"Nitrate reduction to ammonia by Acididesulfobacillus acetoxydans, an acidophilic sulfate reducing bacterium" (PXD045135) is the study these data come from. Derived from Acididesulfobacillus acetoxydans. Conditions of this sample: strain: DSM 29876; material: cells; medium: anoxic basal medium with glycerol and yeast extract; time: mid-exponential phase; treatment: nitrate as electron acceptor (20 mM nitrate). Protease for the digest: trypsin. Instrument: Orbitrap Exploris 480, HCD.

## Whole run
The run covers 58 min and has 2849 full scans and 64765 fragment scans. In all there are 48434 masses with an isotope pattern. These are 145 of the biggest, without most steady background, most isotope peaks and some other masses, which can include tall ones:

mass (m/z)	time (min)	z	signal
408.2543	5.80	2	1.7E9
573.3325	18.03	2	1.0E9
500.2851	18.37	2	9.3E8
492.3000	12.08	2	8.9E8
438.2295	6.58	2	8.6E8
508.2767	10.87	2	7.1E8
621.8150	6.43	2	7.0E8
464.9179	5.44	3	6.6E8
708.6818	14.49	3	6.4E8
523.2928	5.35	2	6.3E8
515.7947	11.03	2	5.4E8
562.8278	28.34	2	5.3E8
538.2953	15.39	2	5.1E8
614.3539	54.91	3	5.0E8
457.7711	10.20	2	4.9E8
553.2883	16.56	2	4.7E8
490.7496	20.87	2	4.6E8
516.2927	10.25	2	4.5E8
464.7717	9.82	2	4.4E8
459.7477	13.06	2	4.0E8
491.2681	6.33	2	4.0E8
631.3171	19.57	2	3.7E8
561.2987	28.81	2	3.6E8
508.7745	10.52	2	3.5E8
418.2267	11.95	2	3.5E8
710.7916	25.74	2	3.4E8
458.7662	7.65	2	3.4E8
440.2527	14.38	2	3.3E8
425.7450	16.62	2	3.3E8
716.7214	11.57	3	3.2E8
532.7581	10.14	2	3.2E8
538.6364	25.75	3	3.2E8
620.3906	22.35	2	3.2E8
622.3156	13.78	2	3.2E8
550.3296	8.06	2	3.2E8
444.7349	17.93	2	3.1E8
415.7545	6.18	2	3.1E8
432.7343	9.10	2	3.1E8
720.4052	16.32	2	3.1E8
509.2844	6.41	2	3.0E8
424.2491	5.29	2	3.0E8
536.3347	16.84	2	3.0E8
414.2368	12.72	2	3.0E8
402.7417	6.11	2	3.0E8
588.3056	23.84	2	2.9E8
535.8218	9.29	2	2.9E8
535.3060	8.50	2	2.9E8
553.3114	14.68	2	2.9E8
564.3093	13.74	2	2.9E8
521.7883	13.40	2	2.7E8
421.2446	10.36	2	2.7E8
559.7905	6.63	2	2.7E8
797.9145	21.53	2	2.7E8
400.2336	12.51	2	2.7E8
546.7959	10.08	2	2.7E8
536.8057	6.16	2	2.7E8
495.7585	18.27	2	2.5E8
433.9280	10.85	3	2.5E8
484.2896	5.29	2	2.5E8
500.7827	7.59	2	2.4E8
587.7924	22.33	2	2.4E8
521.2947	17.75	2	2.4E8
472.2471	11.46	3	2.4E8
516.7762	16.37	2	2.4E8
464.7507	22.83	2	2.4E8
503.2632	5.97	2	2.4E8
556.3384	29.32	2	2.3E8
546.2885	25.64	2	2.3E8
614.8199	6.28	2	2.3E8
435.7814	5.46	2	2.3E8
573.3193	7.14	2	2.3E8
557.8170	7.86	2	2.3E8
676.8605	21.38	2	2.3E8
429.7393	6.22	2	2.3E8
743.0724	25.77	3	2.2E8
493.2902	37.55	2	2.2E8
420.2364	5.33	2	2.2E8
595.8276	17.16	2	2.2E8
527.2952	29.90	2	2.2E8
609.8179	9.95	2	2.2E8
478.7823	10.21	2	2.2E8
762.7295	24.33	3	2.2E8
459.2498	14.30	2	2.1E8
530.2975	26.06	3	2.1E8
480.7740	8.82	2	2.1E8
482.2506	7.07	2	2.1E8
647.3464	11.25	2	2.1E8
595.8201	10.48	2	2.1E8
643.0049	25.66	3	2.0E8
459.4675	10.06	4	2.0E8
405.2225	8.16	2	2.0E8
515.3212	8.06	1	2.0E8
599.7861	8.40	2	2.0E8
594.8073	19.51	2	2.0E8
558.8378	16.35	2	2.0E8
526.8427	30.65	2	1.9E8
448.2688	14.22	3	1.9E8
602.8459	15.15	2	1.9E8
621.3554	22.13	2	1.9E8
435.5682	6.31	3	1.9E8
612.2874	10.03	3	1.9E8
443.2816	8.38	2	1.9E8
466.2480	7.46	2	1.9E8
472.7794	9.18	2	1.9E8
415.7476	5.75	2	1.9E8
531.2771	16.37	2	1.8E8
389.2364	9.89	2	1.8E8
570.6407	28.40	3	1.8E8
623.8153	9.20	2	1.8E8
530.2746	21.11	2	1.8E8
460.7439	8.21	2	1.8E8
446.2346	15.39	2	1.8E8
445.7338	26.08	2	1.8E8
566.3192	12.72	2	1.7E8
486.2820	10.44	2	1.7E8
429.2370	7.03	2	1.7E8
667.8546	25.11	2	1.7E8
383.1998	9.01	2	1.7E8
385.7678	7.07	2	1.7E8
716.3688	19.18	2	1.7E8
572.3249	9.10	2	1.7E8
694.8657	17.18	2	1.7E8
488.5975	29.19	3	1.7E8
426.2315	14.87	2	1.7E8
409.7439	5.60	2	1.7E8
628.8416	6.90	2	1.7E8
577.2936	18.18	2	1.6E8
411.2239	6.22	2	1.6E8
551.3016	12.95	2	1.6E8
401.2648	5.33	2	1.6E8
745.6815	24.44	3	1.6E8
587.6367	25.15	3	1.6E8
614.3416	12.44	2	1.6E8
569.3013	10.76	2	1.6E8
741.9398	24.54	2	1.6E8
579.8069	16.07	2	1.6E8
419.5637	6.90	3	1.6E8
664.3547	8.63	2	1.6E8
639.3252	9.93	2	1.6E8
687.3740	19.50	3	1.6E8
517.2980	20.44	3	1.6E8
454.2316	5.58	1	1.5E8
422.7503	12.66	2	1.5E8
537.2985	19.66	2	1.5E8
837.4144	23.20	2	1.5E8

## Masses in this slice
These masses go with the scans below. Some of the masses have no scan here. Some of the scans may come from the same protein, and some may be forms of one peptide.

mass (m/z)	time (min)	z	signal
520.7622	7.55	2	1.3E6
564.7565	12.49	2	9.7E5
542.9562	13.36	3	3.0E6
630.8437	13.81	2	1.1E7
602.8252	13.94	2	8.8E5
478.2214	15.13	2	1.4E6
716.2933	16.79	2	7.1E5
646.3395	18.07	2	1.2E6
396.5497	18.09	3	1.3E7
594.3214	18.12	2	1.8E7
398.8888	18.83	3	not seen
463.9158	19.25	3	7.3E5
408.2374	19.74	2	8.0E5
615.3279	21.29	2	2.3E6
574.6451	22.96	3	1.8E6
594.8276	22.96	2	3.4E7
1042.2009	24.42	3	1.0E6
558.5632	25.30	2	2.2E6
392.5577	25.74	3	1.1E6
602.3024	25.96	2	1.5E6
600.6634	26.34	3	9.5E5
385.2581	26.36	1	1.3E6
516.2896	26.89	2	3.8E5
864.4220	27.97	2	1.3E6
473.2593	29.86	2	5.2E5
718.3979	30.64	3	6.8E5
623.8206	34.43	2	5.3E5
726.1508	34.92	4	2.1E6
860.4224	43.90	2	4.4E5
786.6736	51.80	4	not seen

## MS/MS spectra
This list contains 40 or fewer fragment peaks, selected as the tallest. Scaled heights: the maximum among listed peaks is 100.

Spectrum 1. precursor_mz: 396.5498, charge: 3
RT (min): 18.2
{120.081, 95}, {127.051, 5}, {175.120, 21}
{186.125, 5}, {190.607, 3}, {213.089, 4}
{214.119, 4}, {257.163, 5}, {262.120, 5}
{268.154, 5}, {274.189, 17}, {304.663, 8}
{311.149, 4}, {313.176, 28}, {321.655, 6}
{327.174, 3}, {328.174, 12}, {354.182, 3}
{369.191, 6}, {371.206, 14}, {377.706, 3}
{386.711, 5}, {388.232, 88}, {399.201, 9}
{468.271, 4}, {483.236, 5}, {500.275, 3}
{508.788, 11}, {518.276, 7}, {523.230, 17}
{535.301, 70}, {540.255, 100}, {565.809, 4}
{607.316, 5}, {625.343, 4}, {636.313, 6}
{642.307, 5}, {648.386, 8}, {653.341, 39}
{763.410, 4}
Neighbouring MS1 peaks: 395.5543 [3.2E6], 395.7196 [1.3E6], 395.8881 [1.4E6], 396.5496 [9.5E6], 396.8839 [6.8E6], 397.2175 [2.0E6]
Suggested sequence: GNRPDLFNVR
Certainty: very high, 99%
Source protein: Hydantoin utilization protein A (DEACI_1481, A0A8S0W2N5)
Peak annotations:
ion	m/z
F immonium	120.08
y1	175.12
int NV-CO	186.13
int PD	213.09
int NV	214.12
y2-NH3	257.16
b5-NH3 2+	262.12
y4 2+	268.15
y2	274.19
b3-NH3	311.15
b6 2+	327.17
b3	328.17
int RPD	369.19
y3-NH3	371.21
y3	388.23
int NRPD	483.24
y8-NH3 2+	500.28
y8 2+	508.79
y4-NH3	518.28
b5-NH3	523.23
y4	535.30
b5	540.26
y9 2+	565.81
a6	625.34
b6-NH3	636.31
y5	648.39
b6	653.34
y6	763.41

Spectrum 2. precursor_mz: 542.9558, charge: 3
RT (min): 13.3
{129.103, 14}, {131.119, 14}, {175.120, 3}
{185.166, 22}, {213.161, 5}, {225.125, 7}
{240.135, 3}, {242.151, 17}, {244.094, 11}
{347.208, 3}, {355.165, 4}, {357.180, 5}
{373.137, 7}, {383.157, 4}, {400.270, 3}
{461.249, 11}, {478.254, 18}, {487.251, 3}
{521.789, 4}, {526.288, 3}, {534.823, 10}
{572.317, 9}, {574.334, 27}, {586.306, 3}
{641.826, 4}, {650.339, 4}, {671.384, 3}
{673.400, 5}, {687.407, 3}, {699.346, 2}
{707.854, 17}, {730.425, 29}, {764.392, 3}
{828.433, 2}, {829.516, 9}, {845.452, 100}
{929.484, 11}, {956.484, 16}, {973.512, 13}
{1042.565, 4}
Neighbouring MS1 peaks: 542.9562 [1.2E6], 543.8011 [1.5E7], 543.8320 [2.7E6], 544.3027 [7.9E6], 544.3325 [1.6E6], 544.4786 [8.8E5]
Suggested sequence: VIDQELGSNVGDRKP
Certainty: very high, 99%
Source protein: Glycosyl transferase group 1 (DEACI_0250, A0A8S0WKU7)
Peak annotations:
ion	m/z
a2	185.17
b2	213.16
int DQE	373.14
y3	400.27
y10 2+	521.79
y5	572.32
y11 2+	586.31
y12-NH3 2+	641.83
y12 2+	650.34
y6	671.38
y13-NH3 2+	699.35
y13 2+	707.85
y14 2+	764.39
y9	929.48
b9	956.48
y10	1042.57
Apparently also in the isolation window: IQDGVLNATR (2+), giving y1 175.12, b2 242.15, y3 347.21, b3 357.18, y4 461.25, y5 574.33, y6 673.40, y7 730.43, y8 845.45, y9 973.51

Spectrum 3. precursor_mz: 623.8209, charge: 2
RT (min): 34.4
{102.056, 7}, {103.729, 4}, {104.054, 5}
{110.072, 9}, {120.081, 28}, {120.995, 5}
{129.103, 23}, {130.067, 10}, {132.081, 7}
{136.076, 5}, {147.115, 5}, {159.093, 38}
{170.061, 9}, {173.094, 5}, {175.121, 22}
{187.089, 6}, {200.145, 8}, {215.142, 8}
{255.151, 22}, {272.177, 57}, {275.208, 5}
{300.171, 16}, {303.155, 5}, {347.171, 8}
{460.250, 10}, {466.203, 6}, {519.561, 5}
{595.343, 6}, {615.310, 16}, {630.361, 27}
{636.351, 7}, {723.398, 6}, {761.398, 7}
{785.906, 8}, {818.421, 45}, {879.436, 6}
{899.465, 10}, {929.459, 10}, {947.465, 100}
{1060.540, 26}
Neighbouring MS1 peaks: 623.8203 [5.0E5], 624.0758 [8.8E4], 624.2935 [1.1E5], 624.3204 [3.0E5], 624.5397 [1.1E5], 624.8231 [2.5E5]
Suggested sequence: WLEGMGLLGDR
Certainty: very high, 99%
Source protein: Glycosyl transferase group 1 (DEACI_0250, A0A8S0WKU7)
Peak annotations:
ion	m/z
E immonium	102.06
M immonium	104.05
W immonium	159.09
y1	175.12
a2	272.18
b2	300.17
y3	347.17
y4	460.25
precursor-NH3 2+	615.31
y6	630.36
y7	761.40
y8	818.42
y9-H2O	929.46
y9	947.47
y10	1060.54

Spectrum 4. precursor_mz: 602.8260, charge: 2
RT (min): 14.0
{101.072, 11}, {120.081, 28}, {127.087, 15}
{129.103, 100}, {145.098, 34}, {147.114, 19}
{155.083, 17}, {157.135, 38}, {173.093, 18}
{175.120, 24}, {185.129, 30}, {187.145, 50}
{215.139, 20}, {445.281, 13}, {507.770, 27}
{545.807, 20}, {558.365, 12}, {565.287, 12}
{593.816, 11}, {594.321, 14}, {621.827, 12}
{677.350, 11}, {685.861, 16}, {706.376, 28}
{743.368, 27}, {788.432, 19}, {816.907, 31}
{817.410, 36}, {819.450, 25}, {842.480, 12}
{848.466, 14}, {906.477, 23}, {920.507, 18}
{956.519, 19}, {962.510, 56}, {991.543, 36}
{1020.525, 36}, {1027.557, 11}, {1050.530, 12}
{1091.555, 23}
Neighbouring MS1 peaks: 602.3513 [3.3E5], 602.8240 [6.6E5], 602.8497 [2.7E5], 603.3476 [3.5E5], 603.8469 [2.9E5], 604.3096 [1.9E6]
Suggested sequence: IANSNM(ox)LNALK
Certainty: very high, 99%
Source protein: Hydantoin utilization protein A (DEACI_1481, A0A8S0W2N5)
Peak annotations:
ion	m/z
y1-H2O	129.10
y1	147.11
a2	157.14
b2	185.13
y4	445.28
y5	558.37
precursor-H2O 2+	593.82
precursor-NH3 2+	594.32
y7	819.45
y8-CH4SO	842.48
y8	906.48
y9-CH4SO	956.52
y9	1020.53
y10-CH4SO	1027.56
y10	1091.56

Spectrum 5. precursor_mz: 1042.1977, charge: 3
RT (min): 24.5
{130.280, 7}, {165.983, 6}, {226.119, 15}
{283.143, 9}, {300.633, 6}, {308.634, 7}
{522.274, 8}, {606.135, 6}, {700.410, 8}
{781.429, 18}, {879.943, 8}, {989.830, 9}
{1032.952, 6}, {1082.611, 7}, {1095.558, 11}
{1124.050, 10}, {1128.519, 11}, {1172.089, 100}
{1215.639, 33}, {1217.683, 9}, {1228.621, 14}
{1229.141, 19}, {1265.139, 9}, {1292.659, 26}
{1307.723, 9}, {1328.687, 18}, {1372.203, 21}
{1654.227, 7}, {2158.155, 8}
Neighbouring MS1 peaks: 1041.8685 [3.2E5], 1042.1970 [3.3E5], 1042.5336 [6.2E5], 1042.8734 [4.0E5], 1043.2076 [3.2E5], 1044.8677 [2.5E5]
Suggested sequence: unassigned

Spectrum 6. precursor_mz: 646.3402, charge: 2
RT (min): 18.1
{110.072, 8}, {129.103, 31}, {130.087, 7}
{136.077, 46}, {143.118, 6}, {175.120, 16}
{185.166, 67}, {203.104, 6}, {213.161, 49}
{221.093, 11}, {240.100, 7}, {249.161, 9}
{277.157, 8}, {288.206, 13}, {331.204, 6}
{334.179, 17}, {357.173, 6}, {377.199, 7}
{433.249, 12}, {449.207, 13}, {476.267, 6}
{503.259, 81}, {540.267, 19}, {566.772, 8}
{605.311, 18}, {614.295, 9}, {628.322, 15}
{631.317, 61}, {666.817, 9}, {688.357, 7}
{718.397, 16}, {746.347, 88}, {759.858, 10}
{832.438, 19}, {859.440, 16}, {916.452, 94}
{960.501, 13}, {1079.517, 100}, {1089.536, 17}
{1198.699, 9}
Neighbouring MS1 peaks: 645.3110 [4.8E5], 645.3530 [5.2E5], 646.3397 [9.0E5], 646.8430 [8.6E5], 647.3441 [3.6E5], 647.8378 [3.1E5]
Suggested sequence: VLYGIDQPSSGR
Certainty: very high, 99%
Source protein: ABC transporter (DEACI_0957, A0A8S0XW73)
Peak annotations:
ion	m/z
Y immonium	136.08
y1	175.12
a2	185.17
b2	213.16
int YG	221.09
int LY-CO	249.16
int LY	277.16
int LYG	334.18
b4	433.25
int YGID	449.21
y5	503.26
y10 2+	540.27
y6-NH3	614.30
y6	631.32
y7	746.35
y9	916.45
y10	1079.52
Apparently also in the isolation window: TTEQNLEVMAR (2+), giving b2 203.10, y3 377.20, y4 476.27, y5 605.31, y6 718.40, y7 832.44, y8 960.50, y9 1089.54

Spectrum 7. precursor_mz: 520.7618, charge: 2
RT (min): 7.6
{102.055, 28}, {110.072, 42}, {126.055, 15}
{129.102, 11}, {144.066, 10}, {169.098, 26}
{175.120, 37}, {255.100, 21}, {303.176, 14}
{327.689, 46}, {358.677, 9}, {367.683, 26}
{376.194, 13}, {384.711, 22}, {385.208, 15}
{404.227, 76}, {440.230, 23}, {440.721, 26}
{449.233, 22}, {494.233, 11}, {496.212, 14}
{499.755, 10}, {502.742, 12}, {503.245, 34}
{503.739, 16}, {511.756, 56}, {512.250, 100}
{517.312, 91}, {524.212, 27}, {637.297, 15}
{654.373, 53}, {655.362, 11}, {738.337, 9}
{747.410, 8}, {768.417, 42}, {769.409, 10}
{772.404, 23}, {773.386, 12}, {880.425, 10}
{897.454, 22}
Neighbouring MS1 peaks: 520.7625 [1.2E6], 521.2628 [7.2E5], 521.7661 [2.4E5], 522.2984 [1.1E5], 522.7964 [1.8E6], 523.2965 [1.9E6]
Suggested sequence: (ac)-TENHLTQR
Certainty: very high, 99%
Source protein: Uncharacterized protein (DEACI_1503, A0A8S0X5E2)
Peak annotations:
ion	m/z
E immonium	102.06
H immonium	110.07
b1	144.07
y1	175.12
b2-H2O	255.10
y2	303.18
y5 2+	327.69
y6-NH3 2+	376.19
y6 2+	384.71
y3	404.23
y7-H2O 2+	440.23
y7-NH3 2+	440.72
y7 2+	449.23
precursor-H2O 2+	511.76
precursor-NH3 2+	512.25
y4	517.31
b4	524.21
b5	637.30
y5	654.37
y6	768.42
y7-NH3	880.43
y7	897.45

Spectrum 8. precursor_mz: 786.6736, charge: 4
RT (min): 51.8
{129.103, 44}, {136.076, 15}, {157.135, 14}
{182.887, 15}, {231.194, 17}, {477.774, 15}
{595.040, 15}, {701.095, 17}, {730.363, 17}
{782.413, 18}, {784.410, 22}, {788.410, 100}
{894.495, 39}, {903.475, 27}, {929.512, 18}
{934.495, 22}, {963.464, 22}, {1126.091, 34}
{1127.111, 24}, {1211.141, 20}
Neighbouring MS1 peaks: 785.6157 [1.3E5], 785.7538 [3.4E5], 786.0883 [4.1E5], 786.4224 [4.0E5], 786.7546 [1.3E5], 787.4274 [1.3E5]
Suggested sequence: no confident match

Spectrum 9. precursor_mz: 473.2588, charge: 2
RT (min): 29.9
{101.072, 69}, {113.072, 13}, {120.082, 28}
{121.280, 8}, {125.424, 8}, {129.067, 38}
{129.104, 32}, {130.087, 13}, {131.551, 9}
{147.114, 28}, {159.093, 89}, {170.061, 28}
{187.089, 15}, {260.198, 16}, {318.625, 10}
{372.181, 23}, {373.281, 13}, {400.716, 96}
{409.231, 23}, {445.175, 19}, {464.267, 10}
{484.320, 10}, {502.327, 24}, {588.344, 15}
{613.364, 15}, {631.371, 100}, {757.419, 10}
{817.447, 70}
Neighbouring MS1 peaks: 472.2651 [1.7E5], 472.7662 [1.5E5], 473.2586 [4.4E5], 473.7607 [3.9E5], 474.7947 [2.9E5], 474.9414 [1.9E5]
Suggested sequence: GAWEELLK
Certainty: very high, 99%
Source protein: 4Fe-4S binding domain protein (DEACI_1495, A0A8S0VX41)
Peak annotations:
ion	m/z
a2	101.07
b2	129.07
y1-H2O	129.10
y1-NH3	130.09
y1	147.11
W immonium	159.09
y2	260.20
int EEL	372.18
y3	373.28
y6-NH3 2+	400.72
y6 2+	409.23
int WEE	445.18
y4-H2O	484.32
y4	502.33
y5-H2O	613.36
y5	631.37
y6	817.45

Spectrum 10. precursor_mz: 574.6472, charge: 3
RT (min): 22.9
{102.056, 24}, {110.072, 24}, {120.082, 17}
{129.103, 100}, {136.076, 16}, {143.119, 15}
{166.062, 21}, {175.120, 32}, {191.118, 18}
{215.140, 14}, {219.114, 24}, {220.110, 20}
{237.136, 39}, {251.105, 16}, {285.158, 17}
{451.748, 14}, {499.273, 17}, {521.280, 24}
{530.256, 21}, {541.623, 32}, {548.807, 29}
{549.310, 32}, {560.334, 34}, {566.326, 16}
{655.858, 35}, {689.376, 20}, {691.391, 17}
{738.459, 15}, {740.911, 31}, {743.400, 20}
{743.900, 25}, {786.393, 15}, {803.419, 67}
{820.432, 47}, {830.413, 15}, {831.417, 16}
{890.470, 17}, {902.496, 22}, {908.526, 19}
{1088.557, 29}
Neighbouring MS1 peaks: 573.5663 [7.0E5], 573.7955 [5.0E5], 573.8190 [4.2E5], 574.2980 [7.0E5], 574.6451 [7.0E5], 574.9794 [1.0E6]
Suggested sequence: VHGINLGEVNEAWKR
Certainty: very high, 99%
Source protein: Hydantoin utilization protein A (DEACI_1481, A0A8S0W2N5)
Peak annotations:
ion	m/z
E immonium	102.06
H immonium	110.07
y1	175.12
b2	237.14
int GIN	285.16
y7 2+	451.75
b5	521.28
y14 3+	541.62
y4	560.33
y5	689.38
b7	691.39
y13 2+	743.40
y13 2+ M+1	743.90
y6-NH3	786.39
y6	803.42
b8	820.43
y7	902.50
y9	1088.56

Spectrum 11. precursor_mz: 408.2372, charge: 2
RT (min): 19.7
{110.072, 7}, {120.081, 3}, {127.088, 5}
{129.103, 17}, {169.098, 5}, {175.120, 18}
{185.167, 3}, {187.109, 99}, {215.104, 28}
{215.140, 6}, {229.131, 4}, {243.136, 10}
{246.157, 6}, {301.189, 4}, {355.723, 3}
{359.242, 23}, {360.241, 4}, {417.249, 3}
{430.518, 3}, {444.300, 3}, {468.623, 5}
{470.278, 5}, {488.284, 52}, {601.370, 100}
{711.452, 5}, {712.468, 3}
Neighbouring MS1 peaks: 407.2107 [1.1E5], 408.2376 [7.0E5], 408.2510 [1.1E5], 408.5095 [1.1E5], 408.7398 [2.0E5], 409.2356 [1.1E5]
Suggested sequence: DVLEIAR
Certainty: very high, 99%
Source protein: Hydantoin utilization protein A (DEACI_1481, A0A8S0W2N5)
Peak annotations:
ion	m/z
y1	175.12
a2	187.11
b2	215.10
int LE-CO	215.14
y2-NH3	229.13
int LE	243.14
y2	246.16
y5 2+	301.19
y3	359.24
y4-H2O	470.28
y4	488.28
y5	601.37

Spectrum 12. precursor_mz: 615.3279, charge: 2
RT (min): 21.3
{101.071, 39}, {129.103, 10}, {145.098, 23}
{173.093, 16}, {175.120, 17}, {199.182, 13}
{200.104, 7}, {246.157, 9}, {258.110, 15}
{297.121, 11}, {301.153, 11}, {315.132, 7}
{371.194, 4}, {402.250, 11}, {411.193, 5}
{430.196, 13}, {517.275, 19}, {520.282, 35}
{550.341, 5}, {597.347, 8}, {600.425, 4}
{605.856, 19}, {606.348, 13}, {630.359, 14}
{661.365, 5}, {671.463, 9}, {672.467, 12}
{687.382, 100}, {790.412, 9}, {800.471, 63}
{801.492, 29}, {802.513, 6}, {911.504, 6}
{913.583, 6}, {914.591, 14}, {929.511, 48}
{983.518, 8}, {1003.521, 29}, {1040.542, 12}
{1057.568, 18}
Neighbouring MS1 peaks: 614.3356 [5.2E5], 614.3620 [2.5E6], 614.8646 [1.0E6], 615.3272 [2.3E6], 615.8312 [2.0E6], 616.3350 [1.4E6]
Suggested sequence: TAQELGLDNIR
Certainty: high, 90%
Source protein: Glycosyl transferase group 1 (DEACI_0250, A0A8S0WKU7)
Peak annotations:
ion	m/z
Q immonium	101.07
a2	145.10
b2	173.09
y1	175.12
int AQ	200.10
int QE	258.11
b3	301.15
int QEL	371.19
y3	402.25
b4	430.20
y4	517.28
y9-H2O 2+	520.28
y5	630.36
y6	687.38
y7	800.47
y8-H2O	911.50
y8	929.51
y9-NH3	1040.54
y9	1057.57
Apparently also in the isolation window: EGQLEALKALR (2+), giving b3 315.13, y5 600.43, y6 671.46, y8 913.58

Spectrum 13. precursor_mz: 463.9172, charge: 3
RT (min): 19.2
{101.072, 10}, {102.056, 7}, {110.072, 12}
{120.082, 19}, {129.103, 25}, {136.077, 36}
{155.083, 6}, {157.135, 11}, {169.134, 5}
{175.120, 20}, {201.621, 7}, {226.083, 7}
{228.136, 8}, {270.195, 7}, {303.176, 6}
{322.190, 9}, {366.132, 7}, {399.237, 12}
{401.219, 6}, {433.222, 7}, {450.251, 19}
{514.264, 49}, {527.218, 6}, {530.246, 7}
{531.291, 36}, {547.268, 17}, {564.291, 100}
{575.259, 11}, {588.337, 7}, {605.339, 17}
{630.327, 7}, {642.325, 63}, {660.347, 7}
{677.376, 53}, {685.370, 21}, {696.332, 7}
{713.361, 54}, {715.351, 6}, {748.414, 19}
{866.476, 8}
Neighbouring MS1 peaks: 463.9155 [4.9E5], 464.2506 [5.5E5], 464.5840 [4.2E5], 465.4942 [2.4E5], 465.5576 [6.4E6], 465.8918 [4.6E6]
Suggested sequence: RLEDQALNQFR
Certainty: very high, 99%
Source protein: Hydantoin utilization protein A (DEACI_1481, A0A8S0W2N5)
Peak annotations:
ion	m/z
Q immonium	101.07
E immonium	102.06
F immonium	120.08
y1	175.12
int LN	228.14
b2	270.20
y2	322.19
b3	399.24
y3-NH3	433.22
y3	450.25
b4	514.26
y4-NH3	547.27
y4	564.29
b5	642.33
y5-NH3	660.35
y5	677.38
a6	685.37
b6-NH3	696.33
b6	713.36
y6	748.41

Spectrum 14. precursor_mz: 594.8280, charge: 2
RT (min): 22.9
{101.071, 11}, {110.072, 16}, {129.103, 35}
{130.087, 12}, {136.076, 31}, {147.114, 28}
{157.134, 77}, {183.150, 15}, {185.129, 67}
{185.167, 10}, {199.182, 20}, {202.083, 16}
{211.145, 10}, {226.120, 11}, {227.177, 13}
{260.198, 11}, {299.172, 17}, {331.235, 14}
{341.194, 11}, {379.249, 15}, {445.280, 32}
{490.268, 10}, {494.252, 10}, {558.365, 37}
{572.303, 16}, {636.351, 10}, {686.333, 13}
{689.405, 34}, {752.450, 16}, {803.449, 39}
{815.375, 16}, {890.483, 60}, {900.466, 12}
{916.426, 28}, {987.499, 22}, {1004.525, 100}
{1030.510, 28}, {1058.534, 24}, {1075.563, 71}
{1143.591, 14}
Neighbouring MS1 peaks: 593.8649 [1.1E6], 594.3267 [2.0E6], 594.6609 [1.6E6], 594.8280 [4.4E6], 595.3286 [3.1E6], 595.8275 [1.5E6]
Compared with scan 4, this peptide measures about 16.00 Da lighter. The peaks in common include that scan's b2, y1, y4 and y5. Shifted by that mass: that scan's y7 to 803.45, y8 to 890.48, y9 to 1004.53, y10 to 1075.56.
Suggested sequence: IANSNMLNALK
Certainty: very high, 99%
Source protein: Hydantoin utilization protein A (DEACI_1481, A0A8S0W2N5)
Peak annotations:
ion	m/z
y1-H2O	129.10
y1-NH3	130.09
y1	147.11
a2	157.13
b2	185.13
int NS	202.08
y2	260.20
b3	299.17
y3	331.24
y4	445.28
y9-NH3 2+	494.25
y5	558.37
y6	689.41
y7	803.45
y8	890.48
y9-NH3	987.50
y9	1004.53
y10-NH3	1058.53
y10	1075.56
Apparently also in the isolation window: KHIPIYLTEDMVGHK (3+), giving y3 341.19, b3 379.25, y6 686.33, b6 752.45, y7 815.38, y8 916.43

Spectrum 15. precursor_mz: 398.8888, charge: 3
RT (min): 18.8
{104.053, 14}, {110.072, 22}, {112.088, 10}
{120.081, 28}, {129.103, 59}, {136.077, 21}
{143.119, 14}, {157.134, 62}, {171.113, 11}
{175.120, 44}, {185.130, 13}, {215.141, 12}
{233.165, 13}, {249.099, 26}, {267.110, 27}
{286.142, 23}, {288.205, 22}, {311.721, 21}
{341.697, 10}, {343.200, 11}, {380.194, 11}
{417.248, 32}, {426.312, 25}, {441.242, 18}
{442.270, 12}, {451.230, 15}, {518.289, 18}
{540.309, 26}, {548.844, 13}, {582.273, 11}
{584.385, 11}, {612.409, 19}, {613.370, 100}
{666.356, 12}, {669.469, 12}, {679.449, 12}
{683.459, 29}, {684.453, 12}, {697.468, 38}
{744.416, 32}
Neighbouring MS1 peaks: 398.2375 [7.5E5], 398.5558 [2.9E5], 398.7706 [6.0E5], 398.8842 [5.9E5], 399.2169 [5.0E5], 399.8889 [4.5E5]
Suggested sequence: ALEHMPVELR
Certainty: high, 90%
Source protein: Uncharacterized protein (DEACI_1503, A0A8S0X5E2)
Peak annotations:
ion	m/z
M immonium	104.05
H immonium	110.07
R-NH3 immonium	112.09
a2	157.13
y1	175.12
b2	185.13
int EH-H2O	249.10
int EH	267.11
y2	288.21
int LEH	380.19
y3	417.25
y7 2+	441.24
b4	451.23
b5	582.27
y5	613.37
y6	744.42

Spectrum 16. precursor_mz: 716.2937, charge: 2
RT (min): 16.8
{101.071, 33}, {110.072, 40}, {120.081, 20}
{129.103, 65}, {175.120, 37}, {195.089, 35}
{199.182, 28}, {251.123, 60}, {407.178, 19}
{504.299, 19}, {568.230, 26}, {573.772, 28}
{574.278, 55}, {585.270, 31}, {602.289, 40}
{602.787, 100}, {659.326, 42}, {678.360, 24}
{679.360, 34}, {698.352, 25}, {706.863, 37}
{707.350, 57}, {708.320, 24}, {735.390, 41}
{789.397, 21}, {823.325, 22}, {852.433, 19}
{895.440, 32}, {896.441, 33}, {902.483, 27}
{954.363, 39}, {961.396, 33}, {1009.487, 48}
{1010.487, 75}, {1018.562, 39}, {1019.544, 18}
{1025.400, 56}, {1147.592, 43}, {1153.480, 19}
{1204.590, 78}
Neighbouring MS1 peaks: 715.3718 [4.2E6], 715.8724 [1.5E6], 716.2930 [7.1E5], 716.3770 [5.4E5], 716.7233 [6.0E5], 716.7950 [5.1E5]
Suggested sequence: MFQAMDEM(ox)EQR
Certainty: very high, 98%
Source protein: Uncharacterized protein (DEACI_0170, A0A8S0W9T6)
Peak annotations:
ion	m/z
Q immonium	101.07
F immonium	120.08
y1	175.12
a2	251.12
b3	407.18
y9-H2O 2+	568.23
y6	823.33
y7	954.36
y8	1025.40
y9	1153.48
Apparently also in the isolation window: VTKEETTIVEGSGQTAEIKK (3+), giving b7 789.40, b8 902.48, y10 1018.56, y11 1147.59

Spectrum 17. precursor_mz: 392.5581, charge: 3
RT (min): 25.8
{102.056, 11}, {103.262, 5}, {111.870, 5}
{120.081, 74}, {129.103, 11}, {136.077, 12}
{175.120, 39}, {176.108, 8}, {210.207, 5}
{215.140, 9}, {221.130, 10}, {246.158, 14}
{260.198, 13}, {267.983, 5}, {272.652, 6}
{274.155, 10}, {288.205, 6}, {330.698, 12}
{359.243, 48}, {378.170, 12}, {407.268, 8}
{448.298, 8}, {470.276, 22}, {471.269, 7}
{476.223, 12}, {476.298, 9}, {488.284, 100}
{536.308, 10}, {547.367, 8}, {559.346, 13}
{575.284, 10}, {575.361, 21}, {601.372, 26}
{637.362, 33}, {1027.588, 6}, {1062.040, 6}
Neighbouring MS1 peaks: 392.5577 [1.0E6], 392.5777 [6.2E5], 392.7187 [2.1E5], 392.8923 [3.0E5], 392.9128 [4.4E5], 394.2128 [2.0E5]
Compared with scan 11, this peptide measures about 360.19 Da heavier. Shared peaks include that scan's y1, y2, y3, y4 and y5.
Suggested sequence: GFRDVLEIAR
Certainty: very high, 99%
Source protein: Hydantoin utilization protein A (DEACI_1481, A0A8S0W2N5)
Peak annotations:
ion	m/z
E immonium	102.06
F immonium	120.08
y1	175.12
y2	246.16
y3	359.24
y4-H2O	470.28
b4	476.22
y4	488.28
y5	601.37

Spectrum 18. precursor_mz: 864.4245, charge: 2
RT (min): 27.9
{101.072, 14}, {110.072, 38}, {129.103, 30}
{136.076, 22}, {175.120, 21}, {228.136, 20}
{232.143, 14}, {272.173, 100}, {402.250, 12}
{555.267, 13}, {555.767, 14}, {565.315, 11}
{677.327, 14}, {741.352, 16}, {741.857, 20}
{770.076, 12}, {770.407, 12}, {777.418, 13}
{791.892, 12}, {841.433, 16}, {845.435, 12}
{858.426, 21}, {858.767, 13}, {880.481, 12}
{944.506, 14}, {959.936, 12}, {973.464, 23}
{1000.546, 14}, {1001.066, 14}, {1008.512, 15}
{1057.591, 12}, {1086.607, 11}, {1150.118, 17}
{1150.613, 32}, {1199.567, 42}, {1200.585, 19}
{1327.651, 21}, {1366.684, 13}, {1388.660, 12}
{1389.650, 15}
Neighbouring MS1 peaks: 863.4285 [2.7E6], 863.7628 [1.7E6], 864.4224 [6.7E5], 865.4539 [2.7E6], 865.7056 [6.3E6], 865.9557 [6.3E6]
Suggested sequence: VTAEQGSDVFEYAVGR
Certainty: high, 90%
Source protein: 4Fe-4S binding domain protein (DEACI_1495, A0A8S0VX41)
Peak annotations:
ion	m/z
Q immonium	101.07
Y immonium	136.08
y1	175.12
int AVG	228.14
y2	232.14
y4	402.25
y5	565.32
y6-NH3	677.33
y7	841.43
y11	1199.57
y12	1327.65

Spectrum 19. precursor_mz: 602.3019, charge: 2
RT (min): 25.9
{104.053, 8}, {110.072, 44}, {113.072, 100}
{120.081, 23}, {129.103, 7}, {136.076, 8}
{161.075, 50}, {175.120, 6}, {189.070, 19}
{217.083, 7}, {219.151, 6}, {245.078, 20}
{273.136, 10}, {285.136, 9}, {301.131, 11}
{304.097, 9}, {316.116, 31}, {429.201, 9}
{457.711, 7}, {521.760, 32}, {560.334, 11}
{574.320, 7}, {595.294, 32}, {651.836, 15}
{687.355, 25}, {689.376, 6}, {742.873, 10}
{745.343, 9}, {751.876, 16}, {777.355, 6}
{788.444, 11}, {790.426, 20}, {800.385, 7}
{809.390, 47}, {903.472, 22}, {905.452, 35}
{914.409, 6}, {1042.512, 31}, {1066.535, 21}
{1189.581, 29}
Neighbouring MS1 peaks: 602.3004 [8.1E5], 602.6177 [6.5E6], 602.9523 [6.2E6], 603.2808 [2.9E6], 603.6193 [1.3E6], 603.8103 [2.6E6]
Suggested sequence: HYDWQSLVR
Certainty: very high, 99%
Source protein: Glycosyl transferase group 1 (DEACI_0250, A0A8S0WKU7)
Peak annotations:
ion	m/z
H immonium	110.07
Y immonium	136.08
y1	175.12
a2	273.14
b2	301.13
y6	788.44
y7	903.47
y8	1066.54
Apparently also in the isolation window: GMDEAIFHDTEAWRK (3+), giving b2 189.07, b3 304.10, y4 560.33, y5 689.38, y6 790.43, y7 905.45, y8 1042.51, y9 1189.58

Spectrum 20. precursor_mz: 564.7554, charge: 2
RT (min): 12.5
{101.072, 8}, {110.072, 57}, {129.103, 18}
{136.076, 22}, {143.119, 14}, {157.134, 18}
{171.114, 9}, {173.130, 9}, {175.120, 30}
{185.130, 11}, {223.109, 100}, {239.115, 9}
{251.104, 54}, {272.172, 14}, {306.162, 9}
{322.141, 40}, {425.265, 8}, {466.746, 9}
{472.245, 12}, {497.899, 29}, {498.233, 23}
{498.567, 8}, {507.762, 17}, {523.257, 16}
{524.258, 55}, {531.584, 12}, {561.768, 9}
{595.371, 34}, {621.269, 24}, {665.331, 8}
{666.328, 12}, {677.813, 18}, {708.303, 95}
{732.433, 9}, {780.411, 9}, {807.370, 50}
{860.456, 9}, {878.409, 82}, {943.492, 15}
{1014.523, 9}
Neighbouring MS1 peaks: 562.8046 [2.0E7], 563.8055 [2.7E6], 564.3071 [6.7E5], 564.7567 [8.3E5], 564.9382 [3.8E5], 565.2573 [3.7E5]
Suggested sequence: SYAVSGEEMR
Certainty: very high, 99%
Source protein: 4Fe-4S binding domain protein (DEACI_1495, A0A8S0VX41)
Peak annotations:
ion	m/z
Y immonium	136.08
int AV-CO	143.12
int AV	171.11
y1	175.12
a2	223.11
b2	251.10
y2	306.16
b3	322.14
y5	621.27
y6	708.30
y7	807.37
y8	878.41

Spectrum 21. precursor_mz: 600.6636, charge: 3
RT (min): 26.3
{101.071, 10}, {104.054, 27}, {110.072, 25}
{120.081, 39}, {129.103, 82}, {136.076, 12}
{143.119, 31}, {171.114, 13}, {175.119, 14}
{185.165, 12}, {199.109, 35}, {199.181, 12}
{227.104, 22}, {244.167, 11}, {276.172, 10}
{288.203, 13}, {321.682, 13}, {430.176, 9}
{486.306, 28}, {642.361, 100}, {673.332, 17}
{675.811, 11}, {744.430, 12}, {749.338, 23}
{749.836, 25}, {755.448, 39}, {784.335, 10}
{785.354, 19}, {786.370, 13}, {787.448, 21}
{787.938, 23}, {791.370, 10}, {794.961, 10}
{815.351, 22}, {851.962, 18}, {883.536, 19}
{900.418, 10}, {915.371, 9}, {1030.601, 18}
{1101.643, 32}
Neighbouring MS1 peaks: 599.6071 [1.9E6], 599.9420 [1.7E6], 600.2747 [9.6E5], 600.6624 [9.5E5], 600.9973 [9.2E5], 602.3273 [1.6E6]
Suggested sequence: PESANTVAFKLPQELR
Certainty: very high, 99%
Source protein: Uncharacterized protein (DEACI_1926, A0A8S0W814)
Peak annotations:
ion	m/z
Q immonium	101.07
F immonium	120.08
int VA-CO	143.12
int VA	171.11
y1	175.12
a2	199.11
b2	227.10
int FK	276.17
y2	288.20
y5 2+	321.68
int FKLP	486.31
y5	642.36
y6	755.45
y14 2+	787.45
y15 2+	851.96
y7	883.54
b9-NH3	900.42
y8	1030.60
y9	1101.64

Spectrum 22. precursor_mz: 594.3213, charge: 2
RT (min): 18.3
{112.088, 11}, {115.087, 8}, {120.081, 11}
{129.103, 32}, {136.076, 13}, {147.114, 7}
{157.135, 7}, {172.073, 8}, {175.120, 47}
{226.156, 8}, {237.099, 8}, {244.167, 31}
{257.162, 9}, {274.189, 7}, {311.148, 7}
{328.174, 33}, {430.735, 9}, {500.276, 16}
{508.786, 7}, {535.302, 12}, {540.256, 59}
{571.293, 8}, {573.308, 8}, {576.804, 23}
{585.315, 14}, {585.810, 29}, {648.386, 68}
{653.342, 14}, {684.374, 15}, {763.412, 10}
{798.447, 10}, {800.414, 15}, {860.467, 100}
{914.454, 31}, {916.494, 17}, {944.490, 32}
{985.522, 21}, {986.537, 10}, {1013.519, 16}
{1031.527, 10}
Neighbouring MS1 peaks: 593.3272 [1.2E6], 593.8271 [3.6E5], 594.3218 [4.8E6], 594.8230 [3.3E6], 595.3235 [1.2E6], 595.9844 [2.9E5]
The same neutral mass as scan 1, in a different charge state and at about the same time. Shared peaks include that scan's b5, b6, y1, y2, y4, y5, y6 and y8 2+.
Suggested sequence: GNRPDLFNVR
Certainty: very high, 99%
Source protein: Hydantoin utilization protein A (DEACI_1481, A0A8S0W2N5)
Peak annotations:
ion	m/z
R-NH3 immonium	112.09
F immonium	120.08
b2	172.07
y1	175.12
y2-NH3	257.16
y2	274.19
b3-NH3	311.15
b3	328.17
y7 2+	430.74
y8-NH3 2+	500.28
y8 2+	508.79
y4	535.30
b5	540.26
precursor-H2O 2+	585.32
precursor-NH3 2+	585.81
y5	648.39
b6	653.34
y6	763.41
b7	800.41
y7	860.47
b8	914.45
a9	985.52
b9	1013.52

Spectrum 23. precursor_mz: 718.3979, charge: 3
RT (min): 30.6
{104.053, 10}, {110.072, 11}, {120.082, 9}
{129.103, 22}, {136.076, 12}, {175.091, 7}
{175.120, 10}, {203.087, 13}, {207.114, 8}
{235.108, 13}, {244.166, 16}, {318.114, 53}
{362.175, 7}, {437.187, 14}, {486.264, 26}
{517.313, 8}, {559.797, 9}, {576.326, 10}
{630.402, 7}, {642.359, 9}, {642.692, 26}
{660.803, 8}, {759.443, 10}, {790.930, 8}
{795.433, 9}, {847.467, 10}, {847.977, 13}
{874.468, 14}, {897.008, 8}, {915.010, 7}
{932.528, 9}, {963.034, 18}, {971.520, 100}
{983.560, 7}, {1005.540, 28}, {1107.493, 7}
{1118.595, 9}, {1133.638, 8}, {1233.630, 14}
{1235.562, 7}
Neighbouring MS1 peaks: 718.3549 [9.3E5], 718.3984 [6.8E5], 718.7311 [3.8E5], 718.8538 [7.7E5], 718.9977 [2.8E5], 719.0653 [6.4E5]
Suggested sequence: TSTAVLNAYVKPIAASYIDR
Certainty: high, 90%
Source protein: Hydantoin utilization protein A (DEACI_1481, A0A8S0W2N5)
Peak annotations:
ion	m/z
Y immonium	136.08
y1	175.12
y14 2+	790.93
y15 2+	847.47
y16 2+	897.01
b18 2+	932.53
y9	1005.54
y10	1133.64
Apparently also in the isolation window: MADFPDEISLAAR (2+), giving b2 203.09, b3 318.11, y5 517.31, y7 759.44, y8 874.47, y9 971.52, y10 1118.60

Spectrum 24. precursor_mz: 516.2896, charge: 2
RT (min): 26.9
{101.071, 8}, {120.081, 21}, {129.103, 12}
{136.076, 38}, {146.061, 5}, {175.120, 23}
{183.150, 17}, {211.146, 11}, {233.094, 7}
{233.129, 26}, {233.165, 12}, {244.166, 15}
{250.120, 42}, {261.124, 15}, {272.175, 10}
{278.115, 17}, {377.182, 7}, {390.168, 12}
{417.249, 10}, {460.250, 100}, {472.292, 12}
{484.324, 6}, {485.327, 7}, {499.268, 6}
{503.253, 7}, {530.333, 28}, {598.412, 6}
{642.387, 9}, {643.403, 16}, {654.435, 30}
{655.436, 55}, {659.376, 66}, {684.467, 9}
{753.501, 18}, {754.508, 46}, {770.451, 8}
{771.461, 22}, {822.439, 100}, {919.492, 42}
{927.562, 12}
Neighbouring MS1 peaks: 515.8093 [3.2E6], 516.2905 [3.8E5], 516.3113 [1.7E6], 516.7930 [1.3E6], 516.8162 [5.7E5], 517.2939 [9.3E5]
Suggested sequence: TWIYPVPR
Certainty: high, 90%
Source protein: Glycosyl transferase group 1 (DEACI_0250, A0A8S0WKU7)
Peak annotations:
ion	m/z
Y immonium	136.08
y1	175.12
y2	272.18

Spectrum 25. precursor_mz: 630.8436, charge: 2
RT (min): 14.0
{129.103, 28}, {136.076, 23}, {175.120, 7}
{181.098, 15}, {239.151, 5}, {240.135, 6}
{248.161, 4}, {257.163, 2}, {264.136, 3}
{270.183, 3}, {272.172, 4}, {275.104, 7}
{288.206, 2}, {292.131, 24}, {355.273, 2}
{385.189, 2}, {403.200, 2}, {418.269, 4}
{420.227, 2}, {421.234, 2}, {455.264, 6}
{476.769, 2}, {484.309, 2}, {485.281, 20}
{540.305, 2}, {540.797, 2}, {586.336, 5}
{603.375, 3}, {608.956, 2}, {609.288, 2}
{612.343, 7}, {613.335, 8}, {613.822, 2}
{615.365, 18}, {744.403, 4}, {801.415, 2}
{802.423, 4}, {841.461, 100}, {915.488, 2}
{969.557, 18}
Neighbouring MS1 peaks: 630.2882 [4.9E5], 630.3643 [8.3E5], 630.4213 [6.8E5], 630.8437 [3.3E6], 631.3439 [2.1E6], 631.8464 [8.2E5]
Suggested sequence: YQKPEPFVPR
Certainty: very high, 99%
Source protein: Hydantoin utilization protein A (DEACI_1481, A0A8S0W2N5)
Peak annotations:
ion	m/z
Y immonium	136.08
y1	175.12
int QK	257.16
a2	264.14
y2	272.17
b2-NH3	275.10
b2	292.13
b3-NH3	403.20
b3	420.23
y7 2+	421.23
y8-NH3 2+	476.77
y8 2+	485.28
y9-H2O 2+	540.31
y9-NH3 2+	540.80
y5	615.37
y6	744.40
y7	841.46
y8	969.56

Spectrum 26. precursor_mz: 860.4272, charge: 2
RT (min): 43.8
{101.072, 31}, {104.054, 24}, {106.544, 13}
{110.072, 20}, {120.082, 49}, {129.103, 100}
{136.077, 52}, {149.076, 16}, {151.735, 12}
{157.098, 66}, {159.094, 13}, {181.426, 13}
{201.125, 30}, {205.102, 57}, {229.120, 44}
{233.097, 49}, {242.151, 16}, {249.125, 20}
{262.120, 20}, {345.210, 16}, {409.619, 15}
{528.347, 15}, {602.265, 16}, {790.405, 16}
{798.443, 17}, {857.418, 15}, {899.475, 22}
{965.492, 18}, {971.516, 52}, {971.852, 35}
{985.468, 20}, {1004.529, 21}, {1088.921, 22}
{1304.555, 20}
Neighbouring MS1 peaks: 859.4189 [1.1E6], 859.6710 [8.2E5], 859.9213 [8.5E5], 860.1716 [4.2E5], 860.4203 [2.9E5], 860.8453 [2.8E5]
Suggested sequence: not identified

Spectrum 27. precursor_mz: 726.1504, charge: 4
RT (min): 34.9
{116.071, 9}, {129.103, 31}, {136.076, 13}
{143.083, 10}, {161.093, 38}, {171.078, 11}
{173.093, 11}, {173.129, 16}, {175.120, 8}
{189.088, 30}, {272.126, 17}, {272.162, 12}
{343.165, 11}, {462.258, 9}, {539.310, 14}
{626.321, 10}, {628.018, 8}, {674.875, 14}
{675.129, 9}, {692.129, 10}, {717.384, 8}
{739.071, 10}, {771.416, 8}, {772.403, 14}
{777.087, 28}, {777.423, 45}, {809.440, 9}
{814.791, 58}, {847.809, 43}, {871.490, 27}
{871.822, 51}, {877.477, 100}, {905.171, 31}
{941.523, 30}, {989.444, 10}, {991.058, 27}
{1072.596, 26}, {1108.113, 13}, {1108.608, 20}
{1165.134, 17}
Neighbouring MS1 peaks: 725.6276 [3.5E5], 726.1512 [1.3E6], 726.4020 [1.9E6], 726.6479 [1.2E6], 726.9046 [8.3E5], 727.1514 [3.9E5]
Suggested sequence: TSTAVLNAYVKPIAASYIDRLDNHLR
Certainty: very high, 99%
Source protein: Hydantoin utilization protein A (DEACI_1481, A0A8S0W2N5)
Peak annotations:
ion	m/z
Y immonium	136.08
int AA	143.08
a2	161.09
b2-H2O	171.08
int TA	173.09
y1	175.12
b2	189.09
b3-H2O	272.13
int TAV	272.16
b4-H2O	343.17
y7 2+	462.26
y4	539.31
y16 3+	628.02
y19 3+	739.07
y13 2+	772.40
y20 3+	777.09
y20 3+ M+1	777.42
y21 3+	814.79
y22 3+	847.81
y23 3+	871.49
y23 3+ M+1	871.82
y15 2+	877.48
y24 3+	905.17
y16 2+	941.52
y17 2+	991.06
y18 2+	1072.60
y19 2+	1108.11
y19 2+ M+1	1108.61
y20 2+	1165.13

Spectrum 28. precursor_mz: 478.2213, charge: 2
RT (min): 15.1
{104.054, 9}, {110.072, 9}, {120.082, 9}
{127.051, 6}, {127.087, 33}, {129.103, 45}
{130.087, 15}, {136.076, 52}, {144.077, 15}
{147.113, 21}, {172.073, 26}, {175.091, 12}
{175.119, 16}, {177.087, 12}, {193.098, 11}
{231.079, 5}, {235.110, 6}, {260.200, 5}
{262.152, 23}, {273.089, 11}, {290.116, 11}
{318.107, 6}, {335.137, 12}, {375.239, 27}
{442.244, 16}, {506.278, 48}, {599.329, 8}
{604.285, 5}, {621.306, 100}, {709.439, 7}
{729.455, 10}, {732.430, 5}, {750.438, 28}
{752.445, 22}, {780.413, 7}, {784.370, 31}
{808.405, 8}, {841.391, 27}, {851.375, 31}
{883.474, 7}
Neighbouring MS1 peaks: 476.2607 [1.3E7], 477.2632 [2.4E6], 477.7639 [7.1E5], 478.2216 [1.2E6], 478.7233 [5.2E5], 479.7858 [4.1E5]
Suggested sequence: NGYDMISR
Certainty: very high, 99%
Source protein: Methyltransferase domain protein (DEACI_2035, A0A8S0VXR8)
Peak annotations:
ion	m/z
M immonium	104.05
Y immonium	136.08
a2	144.08
b2	172.07
y1	175.12
y2	262.15
b3-NH3	318.11
b3	335.14
y3	375.24
y4	506.28
y5	621.31
y6	784.37
y7	841.39

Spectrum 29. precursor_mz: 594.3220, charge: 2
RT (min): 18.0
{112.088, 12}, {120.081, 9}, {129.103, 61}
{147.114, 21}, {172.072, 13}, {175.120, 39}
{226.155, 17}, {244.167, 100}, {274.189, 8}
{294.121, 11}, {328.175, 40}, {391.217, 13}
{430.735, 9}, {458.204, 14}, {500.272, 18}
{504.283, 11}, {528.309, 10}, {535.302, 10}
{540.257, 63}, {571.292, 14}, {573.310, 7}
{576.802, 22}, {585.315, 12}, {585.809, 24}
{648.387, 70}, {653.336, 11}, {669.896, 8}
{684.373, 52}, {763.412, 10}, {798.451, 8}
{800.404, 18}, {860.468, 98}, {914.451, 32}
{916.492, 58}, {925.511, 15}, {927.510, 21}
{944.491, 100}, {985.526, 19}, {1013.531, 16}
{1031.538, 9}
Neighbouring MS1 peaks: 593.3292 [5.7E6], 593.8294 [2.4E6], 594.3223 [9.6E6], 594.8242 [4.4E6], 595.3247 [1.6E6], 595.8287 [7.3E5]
The same precursor as scan 22 and at about the same time. Shared peaks include scan 22's b9, y1, y2, y4, y5, y6, y7 and y7 2+.
Suggested sequence: GNRPDLFNVR
Certainty: very high, 99%
Source protein: Hydantoin utilization protein A (DEACI_1481, A0A8S0W2N5)
Peak annotations:
ion	m/z
R-NH3 immonium	112.09
F immonium	120.08
b2	172.07
y1	175.12
y2	274.19
b3	328.18
y7 2+	430.74
y8-NH3 2+	500.27
y4	535.30
b5	540.26
precursor-H2O 2+	585.32
precursor-NH3 2+	585.81
y5	648.39
b6	653.34
y6	763.41
b7	800.40
y7	860.47
b8	914.45
a9	985.53
b9	1013.53
Apparently also in the isolation window: GREDILPYPK (2+), giving y1 147.11, y2 244.17, b4 458.20, y4 504.28, b6 684.37, b8 944.49

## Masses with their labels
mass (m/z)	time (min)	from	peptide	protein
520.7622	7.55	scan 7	(ac)-TENHLTQR	Uncharacterized protein (A0A8S0X5E2)
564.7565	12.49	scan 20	SYAVSGEEMR	4Fe-4S binding domain protein (A0A8S0VX41)
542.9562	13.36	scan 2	VIDQELGSNVGDRKP	Glycosyl transferase group 1 (A0A8S0WKU7)
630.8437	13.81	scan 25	YQKPEPFVPR	Hydantoin utilization protein A (A0A8S0W2N5)
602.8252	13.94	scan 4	IANSNM(ox)LNALK	Hydantoin utilization protein A (A0A8S0W2N5)
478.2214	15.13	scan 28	NGYDMISR	Methyltransferase domain protein (A0A8S0VXR8)
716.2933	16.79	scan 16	MFQAMDEM(ox)EQR	Uncharacterized protein (A0A8S0W9T6)
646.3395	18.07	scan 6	VLYGIDQPSSGR	ABC transporter (A0A8S0XW73)
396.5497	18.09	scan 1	GNRPDLFNVR	Hydantoin utilization protein A (A0A8S0W2N5)
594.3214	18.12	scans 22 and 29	GNRPDLFNVR	Hydantoin utilization protein A (A0A8S0W2N5)
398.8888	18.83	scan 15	ALEHMPVELR	Uncharacterized protein (A0A8S0X5E2)
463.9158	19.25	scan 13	RLEDQALNQFR	Hydantoin utilization protein A (A0A8S0W2N5)
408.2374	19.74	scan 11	DVLEIAR	Hydantoin utilization protein A (A0A8S0W2N5)
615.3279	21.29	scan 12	TAQELGLDNIR	Glycosyl transferase group 1 (A0A8S0WKU7)
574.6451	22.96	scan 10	VHGINLGEVNEAWKR	Hydantoin utilization protein A (A0A8S0W2N5)
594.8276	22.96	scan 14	IANSNMLNALK	Hydantoin utilization protein A (A0A8S0W2N5)
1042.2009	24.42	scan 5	unlabelled	-
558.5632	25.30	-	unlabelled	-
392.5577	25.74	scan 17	GFRDVLEIAR	Hydantoin utilization protein A (A0A8S0W2N5)
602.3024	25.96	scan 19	HYDWQSLVR	Glycosyl transferase group 1 (A0A8S0WKU7)
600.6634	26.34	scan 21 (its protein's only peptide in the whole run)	PESANTVAFKLPQELR	Uncharacterized protein (A0A8S0W814) (rests on one peptide)
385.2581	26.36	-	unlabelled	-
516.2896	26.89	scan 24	TWIYPVPR	Glycosyl transferase group 1 (A0A8S0WKU7)
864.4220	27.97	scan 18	VTAEQGSDVFEYAVGR	4Fe-4S binding domain protein (A0A8S0VX41)
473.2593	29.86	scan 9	GAWEELLK	4Fe-4S binding domain protein (A0A8S0VX41)
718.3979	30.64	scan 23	TSTAVLNAYVKPIAASYIDR	Hydantoin utilization protein A (A0A8S0W2N5)
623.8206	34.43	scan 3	WLEGMGLLGDR	Glycosyl transferase group 1 (A0A8S0WKU7)
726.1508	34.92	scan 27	TSTAVLNAYVKPIAASYIDRLDNHLR	Hydantoin utilization protein A (A0A8S0W2N5)
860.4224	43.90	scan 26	unlabelled	-
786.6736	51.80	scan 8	unlabelled	-

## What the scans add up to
- Scans 1, 4, 10, 11, 13, 14, 17, 22, 23, 25, 27 and 29: 9 peptides of Hydantoin utilization protein A (DEACI_1481, A0A8S0W2N5). These scans cover residues 82-111, 197-222, 416-426 and 495-519 of its 680 residues.
- Scans 2, 3, 12, 19 and 24: 5 peptides of Glycosyl transferase group 1 (DEACI_0250, A0A8S0WKU7). These scans cover residues 71-78, 275-285, 390-398, 400-410 and 437-451 of its 451 residues.
- Scans 7 and 15: 2 peptides of Uncharacterized protein (DEACI_1503, A0A8S0X5E2). These scans cover residues 2-9 and 101-110 of its 137 residues.
- Scans 9, 18 and 20: 3 peptides of 4Fe-4S binding domain protein (DEACI_1495, A0A8S0VX41). These scans cover residues 30-45, 78-87 and 121-128 of its 315 residues.